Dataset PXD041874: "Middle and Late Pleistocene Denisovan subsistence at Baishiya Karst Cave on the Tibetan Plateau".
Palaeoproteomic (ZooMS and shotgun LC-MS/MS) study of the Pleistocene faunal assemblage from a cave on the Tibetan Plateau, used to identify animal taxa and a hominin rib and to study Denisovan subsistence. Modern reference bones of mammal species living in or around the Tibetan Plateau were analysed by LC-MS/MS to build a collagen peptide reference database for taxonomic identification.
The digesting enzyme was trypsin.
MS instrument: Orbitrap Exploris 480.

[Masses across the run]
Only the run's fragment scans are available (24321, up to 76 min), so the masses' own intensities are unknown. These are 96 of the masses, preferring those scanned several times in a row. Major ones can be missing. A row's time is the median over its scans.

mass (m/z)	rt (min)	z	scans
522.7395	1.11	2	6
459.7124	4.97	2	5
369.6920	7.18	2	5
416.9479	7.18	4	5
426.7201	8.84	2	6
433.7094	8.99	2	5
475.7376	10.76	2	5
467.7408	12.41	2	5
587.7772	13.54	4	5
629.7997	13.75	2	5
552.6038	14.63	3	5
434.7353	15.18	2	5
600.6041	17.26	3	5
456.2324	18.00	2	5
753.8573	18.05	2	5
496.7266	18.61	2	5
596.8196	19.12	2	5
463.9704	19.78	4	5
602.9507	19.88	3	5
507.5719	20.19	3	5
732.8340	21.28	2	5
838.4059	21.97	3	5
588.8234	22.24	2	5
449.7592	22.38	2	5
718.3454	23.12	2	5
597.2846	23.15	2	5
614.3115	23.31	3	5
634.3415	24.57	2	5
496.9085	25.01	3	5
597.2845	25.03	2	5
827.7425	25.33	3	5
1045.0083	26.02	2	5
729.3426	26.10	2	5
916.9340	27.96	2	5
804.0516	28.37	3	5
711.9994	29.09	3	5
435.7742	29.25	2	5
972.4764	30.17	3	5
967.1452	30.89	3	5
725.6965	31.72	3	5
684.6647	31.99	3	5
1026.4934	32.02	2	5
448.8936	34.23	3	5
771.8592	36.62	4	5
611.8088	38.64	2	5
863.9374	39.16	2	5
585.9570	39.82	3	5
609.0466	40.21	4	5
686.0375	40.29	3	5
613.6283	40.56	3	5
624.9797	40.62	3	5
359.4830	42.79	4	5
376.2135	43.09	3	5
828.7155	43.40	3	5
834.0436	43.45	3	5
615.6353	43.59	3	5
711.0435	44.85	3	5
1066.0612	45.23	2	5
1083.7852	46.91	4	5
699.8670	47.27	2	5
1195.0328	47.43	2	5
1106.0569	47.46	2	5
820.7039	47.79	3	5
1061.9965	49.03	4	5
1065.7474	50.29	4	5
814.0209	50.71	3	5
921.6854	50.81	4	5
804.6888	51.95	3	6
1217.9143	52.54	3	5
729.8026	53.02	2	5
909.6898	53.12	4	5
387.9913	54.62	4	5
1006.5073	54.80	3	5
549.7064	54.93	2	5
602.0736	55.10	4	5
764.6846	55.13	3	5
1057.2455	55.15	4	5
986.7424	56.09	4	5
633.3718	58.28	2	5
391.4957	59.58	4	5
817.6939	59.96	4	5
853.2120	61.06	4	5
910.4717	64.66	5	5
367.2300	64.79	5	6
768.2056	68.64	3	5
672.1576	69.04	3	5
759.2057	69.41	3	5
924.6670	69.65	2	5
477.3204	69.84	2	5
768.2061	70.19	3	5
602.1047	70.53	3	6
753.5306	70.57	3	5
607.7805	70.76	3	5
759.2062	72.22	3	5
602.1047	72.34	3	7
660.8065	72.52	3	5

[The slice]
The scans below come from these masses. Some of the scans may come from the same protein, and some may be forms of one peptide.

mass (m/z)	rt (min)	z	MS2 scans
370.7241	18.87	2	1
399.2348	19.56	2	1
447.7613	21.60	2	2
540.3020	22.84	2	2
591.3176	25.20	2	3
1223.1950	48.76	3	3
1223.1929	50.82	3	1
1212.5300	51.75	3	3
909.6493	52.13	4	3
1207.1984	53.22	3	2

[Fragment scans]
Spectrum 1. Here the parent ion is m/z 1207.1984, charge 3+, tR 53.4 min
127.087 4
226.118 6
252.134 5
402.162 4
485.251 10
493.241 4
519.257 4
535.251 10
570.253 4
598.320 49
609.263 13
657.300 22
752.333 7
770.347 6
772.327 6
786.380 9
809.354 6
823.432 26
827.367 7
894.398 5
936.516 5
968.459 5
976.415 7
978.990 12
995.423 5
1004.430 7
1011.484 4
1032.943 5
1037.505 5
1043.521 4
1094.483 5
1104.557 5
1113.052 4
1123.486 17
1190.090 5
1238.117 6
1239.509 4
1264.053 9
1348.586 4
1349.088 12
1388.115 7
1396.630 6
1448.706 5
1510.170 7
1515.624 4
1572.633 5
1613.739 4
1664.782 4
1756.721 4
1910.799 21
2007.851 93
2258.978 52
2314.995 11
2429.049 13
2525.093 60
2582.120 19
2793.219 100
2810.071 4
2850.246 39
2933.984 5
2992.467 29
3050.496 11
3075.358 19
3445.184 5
Best hit: GSQGSQGPAGPP[Oxidation]GPP[Oxidation]GPPGPPGPSGGGYDFGFDGDFYR - long shot, 25% / GSQGSQGPAGPP[Oxidation]GPPGPP[Oxidation]GPPGPSGGGYDFGFDGDFYR - long shot, 15%
These differ only in where the modification sits.
From: Collagen type I alpha 2 chain (COL1A2, A0A8C6E6G6, Moschus moschiferus), if the peptide is right
Interpreted peaks, taking the likeliest candidate:
mz,ion
485.251,y3
657.300,y5
772.327,y6
976.415,y8
1123.486,y9
1515.624,y13
1572.633,y14
1756.721,y16
1910.799,y18
2007.851,y19
1004.430,y19++
1032.943,y20++
2258.978,y22
2429.049,y24
1348.586,y27++
2793.219,y28
2850.246,y29
3075.358,y32
770.347,b9
827.367,b10
1094.483,b13
995.423,y19-H2O++
1388.115,y28-H2O++
752.333,b9-H2O
809.354,b10-H2O
226.118,int. GPA
252.134,int. GPP
493.241,int. PAGPP[Oxidation]G
519.257,int. PP[Oxidation]GPPG
535.251,int. PP[Oxidation]GPP[Oxidation]G

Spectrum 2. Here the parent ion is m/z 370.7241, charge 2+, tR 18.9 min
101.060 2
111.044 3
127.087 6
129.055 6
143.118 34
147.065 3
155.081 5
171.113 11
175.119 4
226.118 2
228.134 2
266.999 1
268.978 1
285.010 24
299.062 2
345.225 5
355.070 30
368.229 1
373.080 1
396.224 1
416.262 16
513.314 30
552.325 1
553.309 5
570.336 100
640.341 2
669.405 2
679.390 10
Best hit: AVGPAGIR - near certain, 99%
From: Collagen type I alpha 2 chain (COL1A2, A0A8C6E6G6, Moschus moschiferus)
Interpreted peaks:
mz,ion
175.119,y1
345.225,y3
416.262,y4
513.314,y5
570.336,y6
669.405,y7
171.113,b2
228.134,b3
396.224,b5
553.309,y6-NH3
143.118,a2
368.229,a5
127.087,int. GP-CO
155.081,int. GP
226.118,int. GPA

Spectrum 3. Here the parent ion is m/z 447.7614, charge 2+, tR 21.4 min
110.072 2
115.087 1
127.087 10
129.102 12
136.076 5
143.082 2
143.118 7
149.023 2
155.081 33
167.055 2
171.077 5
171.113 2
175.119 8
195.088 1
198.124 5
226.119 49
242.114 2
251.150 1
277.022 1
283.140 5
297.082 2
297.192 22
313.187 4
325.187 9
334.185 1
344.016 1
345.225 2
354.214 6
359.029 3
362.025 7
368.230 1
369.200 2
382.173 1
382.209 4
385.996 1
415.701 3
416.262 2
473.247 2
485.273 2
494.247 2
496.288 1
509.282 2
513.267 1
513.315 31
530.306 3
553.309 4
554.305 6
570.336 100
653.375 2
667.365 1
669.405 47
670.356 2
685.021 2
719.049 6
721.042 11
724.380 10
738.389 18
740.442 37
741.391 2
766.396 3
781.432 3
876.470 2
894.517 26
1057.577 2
Relative to scan 2, this peptide measures about 154.07 Da heavier. Recurring here: scan 2's y1, y3, y4, y5, y6 and y7. Shifted by that mass: scan 2's b2 to 325.187 (b4 here), b3 to 382.209 (b5 here).
Best hit: PGAVGPAGIR - near certain, 99%
From: Collagen type I alpha 2 chain (COL1A2, A0A8C6E6G6, Moschus moschiferus)
Interpreted peaks:
mz,ion
175.119,y1
345.225,y3
416.262,y4
513.315,y5
570.336,y6
669.405,y7
740.442,y8
155.081,b2
226.119,b3
325.187,b4
382.209,b5
496.288,y5-NH3
553.309,y6-NH3
127.087,a2
198.124,a3
297.192,a4
354.214,a5
894.517,prec
143.118,int. AV-CO
171.113,int. AV
283.140,int. GPAG

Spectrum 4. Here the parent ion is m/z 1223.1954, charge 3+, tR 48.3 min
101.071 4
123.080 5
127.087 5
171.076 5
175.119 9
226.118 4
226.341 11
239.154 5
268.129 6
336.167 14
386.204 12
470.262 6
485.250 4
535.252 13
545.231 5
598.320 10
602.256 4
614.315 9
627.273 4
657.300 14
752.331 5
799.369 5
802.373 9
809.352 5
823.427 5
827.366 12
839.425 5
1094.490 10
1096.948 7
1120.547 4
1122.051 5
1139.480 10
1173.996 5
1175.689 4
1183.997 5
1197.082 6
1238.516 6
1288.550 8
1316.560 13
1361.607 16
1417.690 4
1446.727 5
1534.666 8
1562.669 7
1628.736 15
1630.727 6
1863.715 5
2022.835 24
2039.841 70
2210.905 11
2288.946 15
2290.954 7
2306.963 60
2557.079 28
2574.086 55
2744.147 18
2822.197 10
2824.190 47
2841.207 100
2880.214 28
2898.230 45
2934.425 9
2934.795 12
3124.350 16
Best hit: GSQGSQGPAGPP[Oxidation]GPP[Oxidation]GP[Oxidation]PGP[Oxidation]P[Oxidation]GPSGGGYDFGFDGDFYR - long shot, 15% / GSQGSQGPAGPP[Oxidation]GP[Oxidation]PGPP[Oxidation]GP[Oxidation]P[Oxidation]GPSGGGYDFGFDGDFYR - long shot, 15%
These differ only in where the modification sits.
From: Collagen type I alpha 2 chain (COL1A2, A0A8C6E6G6, Moschus moschiferus), if the peptide is right
Interpreted peaks, taking the likeliest candidate:
mz,ion
175.119,y1
485.250,y3
657.300,y5
1238.516,y10
2039.841,y19
2306.963,y22
2574.086,y25
2744.147,y27
2841.207,y28
2898.230,y29
545.231,b6
602.256,b7
827.366,b10
1094.490,b13
1361.607,b16
1628.736,b19
2022.835,y19-NH3
2288.946,y22-H2O
1173.996,y23-NH3++
2557.079,y25-NH3
2824.190,y28-NH3
2880.214,y29-H2O
752.331,b9-H2O
809.352,b10-H2O
799.369,a10
171.076,int. P[Oxidation]G
226.118,int. GPA
268.129,int. GPP[Oxidation]
535.252,int. PP[Oxidation]GPP[Oxidation]G
101.071,imm Q

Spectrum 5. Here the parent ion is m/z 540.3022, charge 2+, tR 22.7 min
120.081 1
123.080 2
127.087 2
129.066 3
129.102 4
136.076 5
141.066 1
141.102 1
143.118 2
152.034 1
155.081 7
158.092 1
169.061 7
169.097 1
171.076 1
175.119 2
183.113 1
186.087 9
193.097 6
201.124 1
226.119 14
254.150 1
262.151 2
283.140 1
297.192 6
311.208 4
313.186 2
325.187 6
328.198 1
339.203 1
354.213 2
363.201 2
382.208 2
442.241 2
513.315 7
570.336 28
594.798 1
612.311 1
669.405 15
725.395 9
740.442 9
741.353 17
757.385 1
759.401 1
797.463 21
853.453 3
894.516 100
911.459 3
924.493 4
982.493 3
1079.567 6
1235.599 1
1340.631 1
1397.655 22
Relative to scan 3, the neutral mass is about 185.08 Da heavier. Recurring here: that scan's y1, y5, y6, y7 and y8.
Best hit: GQPGAVGPAGIR - near certain, 99%
From: Collagen type I alpha 2 chain (COL1A2, A0A8C6E6G6, Moschus moschiferus)
Interpreted peaks:
mz,ion
175.119,y1
513.315,y5
570.336,y6
669.405,y7
740.442,y8
797.463,y9
894.516,y10
186.087,b2
283.140,b3
328.198,y3-NH3
169.061,b2-NH3
158.092,a2
127.087,int. PG-CO
129.066,int. GA
141.102,int. PA-CO
155.081,int. PG
169.097,int. PA
226.119,int. QP
254.150,int. VGP
325.187,int. PGAV
339.203,int. PAGI
382.208,int. PGAVG

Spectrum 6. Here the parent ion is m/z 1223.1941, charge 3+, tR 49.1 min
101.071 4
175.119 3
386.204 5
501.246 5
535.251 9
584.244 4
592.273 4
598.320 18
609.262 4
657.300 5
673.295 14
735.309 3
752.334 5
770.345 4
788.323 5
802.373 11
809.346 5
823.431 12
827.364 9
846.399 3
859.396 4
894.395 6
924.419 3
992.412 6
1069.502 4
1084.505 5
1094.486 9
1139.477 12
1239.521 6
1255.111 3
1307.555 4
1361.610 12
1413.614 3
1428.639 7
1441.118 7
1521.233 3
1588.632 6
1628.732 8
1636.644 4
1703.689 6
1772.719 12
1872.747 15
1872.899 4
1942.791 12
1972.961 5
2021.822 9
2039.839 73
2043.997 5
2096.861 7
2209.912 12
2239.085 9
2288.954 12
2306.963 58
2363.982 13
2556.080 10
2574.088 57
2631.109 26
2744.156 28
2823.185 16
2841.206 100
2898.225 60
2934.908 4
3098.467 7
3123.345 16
Best hit: no peptide assigned

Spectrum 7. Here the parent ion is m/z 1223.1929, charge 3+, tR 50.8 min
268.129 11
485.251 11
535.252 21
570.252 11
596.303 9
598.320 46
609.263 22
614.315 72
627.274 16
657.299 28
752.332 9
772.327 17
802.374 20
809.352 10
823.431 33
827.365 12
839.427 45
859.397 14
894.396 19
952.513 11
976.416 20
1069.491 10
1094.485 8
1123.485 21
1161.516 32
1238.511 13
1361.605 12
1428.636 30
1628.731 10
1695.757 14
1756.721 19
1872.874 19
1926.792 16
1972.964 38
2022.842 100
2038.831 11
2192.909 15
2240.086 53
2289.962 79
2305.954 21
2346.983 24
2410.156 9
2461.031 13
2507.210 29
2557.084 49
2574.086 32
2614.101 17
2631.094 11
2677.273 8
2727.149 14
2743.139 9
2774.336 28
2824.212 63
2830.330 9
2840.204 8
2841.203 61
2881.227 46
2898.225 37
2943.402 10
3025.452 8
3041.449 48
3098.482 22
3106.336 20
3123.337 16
Best hit: GSQGSQGPAGP[Oxidation]PGP[Oxidation]PGPP[Oxidation]GP[Oxidation]P[Oxidation]GPSGGGYDFGFDGDFYR - long shot, 15% / GSQGSQGPAGPP[Oxidation]GP[Oxidation]PGP[Oxidation]PGP[Oxidation]P[Oxidation]GPSGGGYDFGFDGDFYR - long shot, 10% / GSQGSQGPAGP[Oxidation]PGPP[Oxidation]GP[Oxidation]PGP[Oxidation]P[Oxidation]GPSGGGYDFGFDGDFYR - long shot, 5%
These differ only in where the modification sits.
From: Collagen type I alpha 2 chain (COL1A2, A0A8C6E6G6, Moschus moschiferus), if the peptide is right
Interpreted peaks, taking the likeliest candidate:
mz,ion
485.251,y3
657.299,y5
772.327,y6
976.416,y8
1123.485,y9
1238.511,y10
1756.721,y16
1926.792,y18
2461.031,y24
2574.086,y25
2631.094,y26
2841.203,y28
2898.225,y29
3123.337,y32
827.365,b10
1094.485,b13
1361.605,b16
1628.731,b19
2614.101,y26-NH3
3106.336,y32-NH3
752.332,b9-H2O
809.352,b10-H2O
268.129,int. GP[Oxidation]P
535.252,int. P[Oxidation]PGP[Oxidation]PG

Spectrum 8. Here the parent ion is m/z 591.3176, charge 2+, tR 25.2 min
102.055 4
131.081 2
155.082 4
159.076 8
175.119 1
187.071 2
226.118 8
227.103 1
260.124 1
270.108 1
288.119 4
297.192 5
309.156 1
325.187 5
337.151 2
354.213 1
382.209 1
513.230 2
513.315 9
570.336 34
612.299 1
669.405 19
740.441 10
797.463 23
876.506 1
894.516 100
Compared with scan 5, the neutral mass is about 102.03 Da heavier. Recurring here: that scan's y1, y5, y6, y7, y8, y9 and y10. Moved by the same mass: that scan's b2 to 288.119 (b3 here).
Best hit: TGQ[Deamidated]PGAVGPAGIR - near certain, 99%
From: Collagen type I alpha 2 chain (COL1A2, A0A8C6E6G6, Moschus moschiferus)
Interpreted peaks:
mz,ion
175.119,y1
513.315,y5
570.336,y6
669.405,y7
740.441,y8
797.463,y9
894.516,y10
159.076,b2
288.119,b3
513.230,b6
612.299,b7
270.108,b3-H2O
131.081,a2
260.124,a3
155.082,int. PG
187.071,int. GQ[Deamidated]
226.118,int. PGA
227.103,int. Q[Deamidated]P
325.187,int. PGAV
382.209,int. PGAVG

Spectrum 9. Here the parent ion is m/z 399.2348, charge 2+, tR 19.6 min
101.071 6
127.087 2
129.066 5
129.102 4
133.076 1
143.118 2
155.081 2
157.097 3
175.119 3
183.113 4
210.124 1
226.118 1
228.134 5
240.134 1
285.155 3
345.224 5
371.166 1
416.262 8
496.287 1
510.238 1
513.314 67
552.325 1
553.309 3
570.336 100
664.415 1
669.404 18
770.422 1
Compared with scan 2, this peptide measures about 57.02 Da heavier. Shared peaks include that scan's y1, y3, y4, y5, y6 and y7. Shifted by that mass: scan 2's b2 to 228.134 (b3 here), b3 to 285.155 (b4 here).
Best hit: GAVGPAGIR - near certain, 99%
From: Collagen type I alpha 2 chain (COL1A2, A0A8C6E6G6, Moschus moschiferus)
Interpreted peaks:
mz,ion
175.119,y1
345.224,y3
416.262,y4
513.314,y5
570.336,y6
669.404,y7
129.066,b2
228.134,b3
285.155,b4
496.287,y5-NH3
553.309,y6-NH3
210.124,b3-H2O
101.071,a2
127.087,int. GP-CO
129.102,int. VG-CO
155.081,int. GP
157.097,int. VG
226.118,int. GPA

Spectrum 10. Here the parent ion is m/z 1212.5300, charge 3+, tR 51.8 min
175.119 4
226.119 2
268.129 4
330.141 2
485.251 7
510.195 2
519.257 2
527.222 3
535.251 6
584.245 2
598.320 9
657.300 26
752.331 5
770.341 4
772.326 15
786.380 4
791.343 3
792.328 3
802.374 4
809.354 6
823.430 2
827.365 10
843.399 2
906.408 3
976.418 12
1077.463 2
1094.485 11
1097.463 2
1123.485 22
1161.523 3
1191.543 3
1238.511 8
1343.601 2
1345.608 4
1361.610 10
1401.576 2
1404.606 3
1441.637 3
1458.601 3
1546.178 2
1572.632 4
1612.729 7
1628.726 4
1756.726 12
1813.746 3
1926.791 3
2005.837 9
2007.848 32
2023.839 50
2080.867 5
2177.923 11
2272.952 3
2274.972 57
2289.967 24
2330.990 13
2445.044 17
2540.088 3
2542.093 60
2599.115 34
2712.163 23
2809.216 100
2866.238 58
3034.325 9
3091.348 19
Best hit: GSQGSQGPAGPP[Oxidation]GPP[Oxidation]GPPGPP[Oxidation]GPSGGGYDFGFDGDFYR - likely, 70%
From: Collagen type I alpha 2 chain (COL1A2, A0A8C6E6G6, Moschus moschiferus), if the peptide is right
Interpreted peaks:
mz,ion
175.119,y1
485.251,y3
657.300,y5
772.326,y6
976.418,y8
1123.485,y9
1238.511,y10
1401.576,y11
1458.601,y12
1572.632,y14
1756.726,y16
1813.746,y17
1926.791,y18
2023.839,y19
2080.867,y20
2177.923,y21
2274.972,y22
2445.044,y24
2542.093,y25
2599.115,y26
2712.163,y27
2809.216,y28
2866.238,y29
3034.325,y31
3091.348,y32
1546.178,y32++
330.141,b4
770.341,b9
827.365,b10
1094.485,b13
1191.543,b14
1361.610,b16
1612.729,b19
2005.837,y19-H2O
527.222,b6-H2O
584.245,b7-H2O
752.331,b9-H2O
809.354,b10-H2O
906.408,b11-H2O
1077.463,b13-NH3
1343.601,b16-H2O
1441.637,b17-NH3
226.119,int. GPA
268.129,int. GPP[Oxidation]
519.257,int. PP[Oxidation]GPPG
535.251,int. PP[Oxidation]GPP[Oxidation]G

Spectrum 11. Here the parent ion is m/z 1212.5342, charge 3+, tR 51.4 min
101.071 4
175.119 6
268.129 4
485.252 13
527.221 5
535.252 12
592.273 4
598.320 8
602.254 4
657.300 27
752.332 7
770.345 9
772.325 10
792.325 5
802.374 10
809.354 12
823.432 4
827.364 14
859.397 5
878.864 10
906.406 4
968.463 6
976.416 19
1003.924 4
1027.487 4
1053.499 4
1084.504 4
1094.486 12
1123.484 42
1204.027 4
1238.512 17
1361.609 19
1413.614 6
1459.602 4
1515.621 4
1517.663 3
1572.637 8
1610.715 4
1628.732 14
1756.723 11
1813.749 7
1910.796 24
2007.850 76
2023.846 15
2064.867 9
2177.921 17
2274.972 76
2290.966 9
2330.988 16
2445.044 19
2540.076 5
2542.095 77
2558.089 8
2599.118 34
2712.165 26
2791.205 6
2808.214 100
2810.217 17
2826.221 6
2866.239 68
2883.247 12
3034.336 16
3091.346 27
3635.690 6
Best hit: GSQGSQGPAGPP[Oxidation]GPP[Oxidation]GPP[Oxidation]GPPGPSGGGYDFGFDGDFYR - likely, 70%
From: Collagen type I alpha 2 chain (COL1A2, A0A8C6E6G6, Moschus moschiferus), if the peptide is right
Interpreted peaks:
mz,ion
175.119,y1
485.252,y3
657.300,y5
772.325,y6
976.416,y8
1123.484,y9
1238.512,y10
1515.621,y13
1572.637,y14
1756.723,y16
878.864,y16++
1813.749,y17
1910.796,y18
2007.850,y19
2064.867,y20
2177.921,y21
2274.972,y22
2445.044,y24
2542.095,y25
2599.118,y26
2712.165,y27
2866.239,y29
3034.336,y31
1517.663,y31++
3091.346,y32
602.254,b7
770.345,b9
827.364,b10
1094.486,b13
1361.609,b16
1628.732,b19
2791.205,y28-H2O
527.221,b6-H2O
752.332,b9-H2O
809.354,b10-H2O
906.406,b11-H2O
1610.715,b19-H2O
268.129,int. GPP[Oxidation]
535.252,int. PP[Oxidation]GPP[Oxidation]G
101.071,imm Q

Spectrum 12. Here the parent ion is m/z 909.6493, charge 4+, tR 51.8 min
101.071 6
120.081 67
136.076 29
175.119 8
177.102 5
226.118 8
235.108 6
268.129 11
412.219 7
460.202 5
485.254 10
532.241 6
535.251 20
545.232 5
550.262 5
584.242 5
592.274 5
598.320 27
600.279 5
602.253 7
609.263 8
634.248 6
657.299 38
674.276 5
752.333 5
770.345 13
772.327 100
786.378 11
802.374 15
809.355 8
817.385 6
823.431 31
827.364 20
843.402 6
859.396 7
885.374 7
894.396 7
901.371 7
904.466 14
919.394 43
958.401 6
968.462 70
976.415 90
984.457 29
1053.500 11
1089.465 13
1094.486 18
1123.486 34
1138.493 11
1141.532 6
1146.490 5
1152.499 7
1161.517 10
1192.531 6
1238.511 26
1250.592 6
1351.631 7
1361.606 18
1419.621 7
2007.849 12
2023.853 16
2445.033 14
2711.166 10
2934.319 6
Best hit: GSQGSQGPAGPP[Oxidation]GPP[Oxidation]GPP[Oxidation]GPPGPSGGGYDFGFDGDFYR - long shot, 15% / GSQGSQGPAGPP[Oxidation]GPP[Oxidation]GPPGPP[Oxidation]GPSGGGYDFGFDGDFYR - long shot, 15%
These differ only in where the modification sits.
From: Collagen type I alpha 2 chain (COL1A2, A0A8C6E6G6, Moschus moschiferus), if the peptide is right
Interpreted peaks, taking the likeliest candidate:
mz,ion
175.119,y1
485.254,y3
600.279,y4
657.299,y5
772.327,y6
919.394,y7
460.202,y7++
976.415,y8
1123.486,y9
1238.511,y10
2007.849,y19
1089.465,y21++
2445.033,y24
545.232,b6
602.253,b7
770.345,b9
827.364,b10
1094.486,b13
1361.606,b16
958.401,y8-H2O
584.242,b7-H2O
752.333,b9-H2O
809.355,b10-H2O
226.118,int. GPA
268.129,int. GPP[Oxidation]
535.251,int. PP[Oxidation]GPP[Oxidation]G
101.071,imm Q
120.081,imm F
136.076,imm Y

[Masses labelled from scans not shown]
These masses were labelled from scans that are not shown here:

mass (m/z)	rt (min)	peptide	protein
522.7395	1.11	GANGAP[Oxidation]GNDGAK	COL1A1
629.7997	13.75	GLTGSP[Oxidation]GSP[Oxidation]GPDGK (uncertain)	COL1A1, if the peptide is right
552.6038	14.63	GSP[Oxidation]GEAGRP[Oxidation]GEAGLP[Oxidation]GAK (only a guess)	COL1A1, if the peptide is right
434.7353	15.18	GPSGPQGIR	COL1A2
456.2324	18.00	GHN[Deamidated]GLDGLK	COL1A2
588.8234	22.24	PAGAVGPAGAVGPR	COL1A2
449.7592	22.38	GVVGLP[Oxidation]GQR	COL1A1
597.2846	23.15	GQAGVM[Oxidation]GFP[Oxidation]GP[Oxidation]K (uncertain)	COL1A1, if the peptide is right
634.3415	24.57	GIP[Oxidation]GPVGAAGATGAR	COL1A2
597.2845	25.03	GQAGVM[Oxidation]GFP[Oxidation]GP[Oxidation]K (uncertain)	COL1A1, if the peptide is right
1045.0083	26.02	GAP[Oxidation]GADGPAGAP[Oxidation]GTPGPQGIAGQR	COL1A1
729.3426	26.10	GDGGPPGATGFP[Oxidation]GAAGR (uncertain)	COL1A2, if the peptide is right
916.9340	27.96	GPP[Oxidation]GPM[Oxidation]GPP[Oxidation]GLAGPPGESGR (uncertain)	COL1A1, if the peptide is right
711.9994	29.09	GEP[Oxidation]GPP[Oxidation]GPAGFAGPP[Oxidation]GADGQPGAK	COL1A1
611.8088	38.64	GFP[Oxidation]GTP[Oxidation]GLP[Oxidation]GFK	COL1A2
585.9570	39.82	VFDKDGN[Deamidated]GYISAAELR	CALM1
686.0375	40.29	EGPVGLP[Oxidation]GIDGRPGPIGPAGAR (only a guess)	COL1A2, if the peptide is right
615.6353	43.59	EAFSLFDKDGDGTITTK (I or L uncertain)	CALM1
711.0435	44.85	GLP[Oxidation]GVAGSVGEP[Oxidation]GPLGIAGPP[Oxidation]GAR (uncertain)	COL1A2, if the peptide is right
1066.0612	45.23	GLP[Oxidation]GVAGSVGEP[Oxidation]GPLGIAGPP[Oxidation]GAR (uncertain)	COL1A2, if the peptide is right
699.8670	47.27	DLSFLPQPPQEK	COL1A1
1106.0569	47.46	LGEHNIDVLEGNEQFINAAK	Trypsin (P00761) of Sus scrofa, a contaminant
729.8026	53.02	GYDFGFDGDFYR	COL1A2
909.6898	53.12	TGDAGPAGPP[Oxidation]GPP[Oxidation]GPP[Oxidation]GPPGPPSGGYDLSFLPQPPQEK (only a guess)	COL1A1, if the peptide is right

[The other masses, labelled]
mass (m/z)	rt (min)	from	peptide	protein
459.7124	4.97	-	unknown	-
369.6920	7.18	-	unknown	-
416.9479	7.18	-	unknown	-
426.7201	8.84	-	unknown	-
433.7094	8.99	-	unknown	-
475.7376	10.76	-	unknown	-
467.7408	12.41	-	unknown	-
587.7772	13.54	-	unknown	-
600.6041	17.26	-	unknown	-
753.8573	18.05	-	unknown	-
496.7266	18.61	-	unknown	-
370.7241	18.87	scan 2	AVGPAGIR	COL1A2
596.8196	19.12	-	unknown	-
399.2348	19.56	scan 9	GAVGPAGIR	COL1A2
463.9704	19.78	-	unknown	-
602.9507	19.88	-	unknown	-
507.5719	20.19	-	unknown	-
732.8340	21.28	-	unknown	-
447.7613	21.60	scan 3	PGAVGPAGIR	COL1A2
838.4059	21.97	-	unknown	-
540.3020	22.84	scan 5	GQPGAVGPAGIR	COL1A2
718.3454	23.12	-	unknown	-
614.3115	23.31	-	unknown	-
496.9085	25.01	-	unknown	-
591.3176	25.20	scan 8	TGQ[Deamidated]PGAVGPAGIR	COL1A2
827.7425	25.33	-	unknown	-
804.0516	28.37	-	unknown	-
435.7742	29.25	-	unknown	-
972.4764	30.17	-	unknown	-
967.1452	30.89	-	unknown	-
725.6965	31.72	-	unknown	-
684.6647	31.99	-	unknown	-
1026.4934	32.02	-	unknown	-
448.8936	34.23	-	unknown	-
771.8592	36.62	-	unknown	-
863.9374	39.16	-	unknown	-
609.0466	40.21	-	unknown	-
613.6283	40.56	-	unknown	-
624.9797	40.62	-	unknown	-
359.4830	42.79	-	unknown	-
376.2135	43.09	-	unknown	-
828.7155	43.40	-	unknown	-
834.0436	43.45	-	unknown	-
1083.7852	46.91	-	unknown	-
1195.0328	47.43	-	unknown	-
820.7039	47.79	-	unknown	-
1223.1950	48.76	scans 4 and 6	GSQGSQGPAGPP[Oxidation]GPP[Oxidation]GP[Oxidation]PGP[Oxidation]P[Oxidation]GPSGGGYDFGFDGDFYR (only a guess)	COL1A2, if the peptide is right
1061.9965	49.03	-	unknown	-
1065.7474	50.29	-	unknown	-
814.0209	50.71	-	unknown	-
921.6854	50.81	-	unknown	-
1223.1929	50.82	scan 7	GSQGSQGPAGP[Oxidation]PGP[Oxidation]PGPP[Oxidation]GP[Oxidation]P[Oxidation]GPSGGGYDFGFDGDFYR (only a guess)	COL1A2, if the peptide is right
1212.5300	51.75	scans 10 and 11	GSQGSQGPAGPP[Oxidation]GPP[Oxidation]GPP[Oxidation]GPPGPSGGGYDFGFDGDFYR (uncertain)	COL1A2, if the peptide is right
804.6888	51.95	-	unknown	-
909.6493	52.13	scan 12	GSQGSQGPAGPP[Oxidation]GPP[Oxidation]GPP[Oxidation]GPPGPSGGGYDFGFDGDFYR (only a guess)	COL1A2, if the peptide is right
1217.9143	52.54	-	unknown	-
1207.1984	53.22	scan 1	GSQGSQGPAGPP[Oxidation]GPP[Oxidation]GPPGPPGPSGGGYDFGFDGDFYR (only a guess)	COL1A2, if the peptide is right
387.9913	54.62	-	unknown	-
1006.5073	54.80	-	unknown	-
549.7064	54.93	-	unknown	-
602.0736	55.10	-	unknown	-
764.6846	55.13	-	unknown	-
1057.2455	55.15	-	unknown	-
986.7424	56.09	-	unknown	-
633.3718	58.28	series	likely an ethoxylated polymer, in a series with steps of C2H4O	-
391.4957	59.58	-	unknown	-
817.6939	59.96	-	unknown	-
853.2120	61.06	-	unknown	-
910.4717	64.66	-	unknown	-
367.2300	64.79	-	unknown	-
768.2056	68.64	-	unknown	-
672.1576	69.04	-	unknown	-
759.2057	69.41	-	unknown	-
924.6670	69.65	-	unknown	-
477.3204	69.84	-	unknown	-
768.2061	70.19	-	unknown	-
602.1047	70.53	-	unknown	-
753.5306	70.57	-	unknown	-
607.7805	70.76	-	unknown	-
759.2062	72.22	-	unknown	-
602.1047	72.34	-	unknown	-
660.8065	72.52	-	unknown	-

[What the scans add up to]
- Scans 2, 3, 5, 8 and 9: 5 peptides of Collagen type I alpha 2 chain (COL1A2, A0A8C6E6G6, Moschus moschiferus). These scans cover residues 1066-1078 of its 1364 residues. Scans 1, 4, 7, 10, 11 and 12 may belong here too.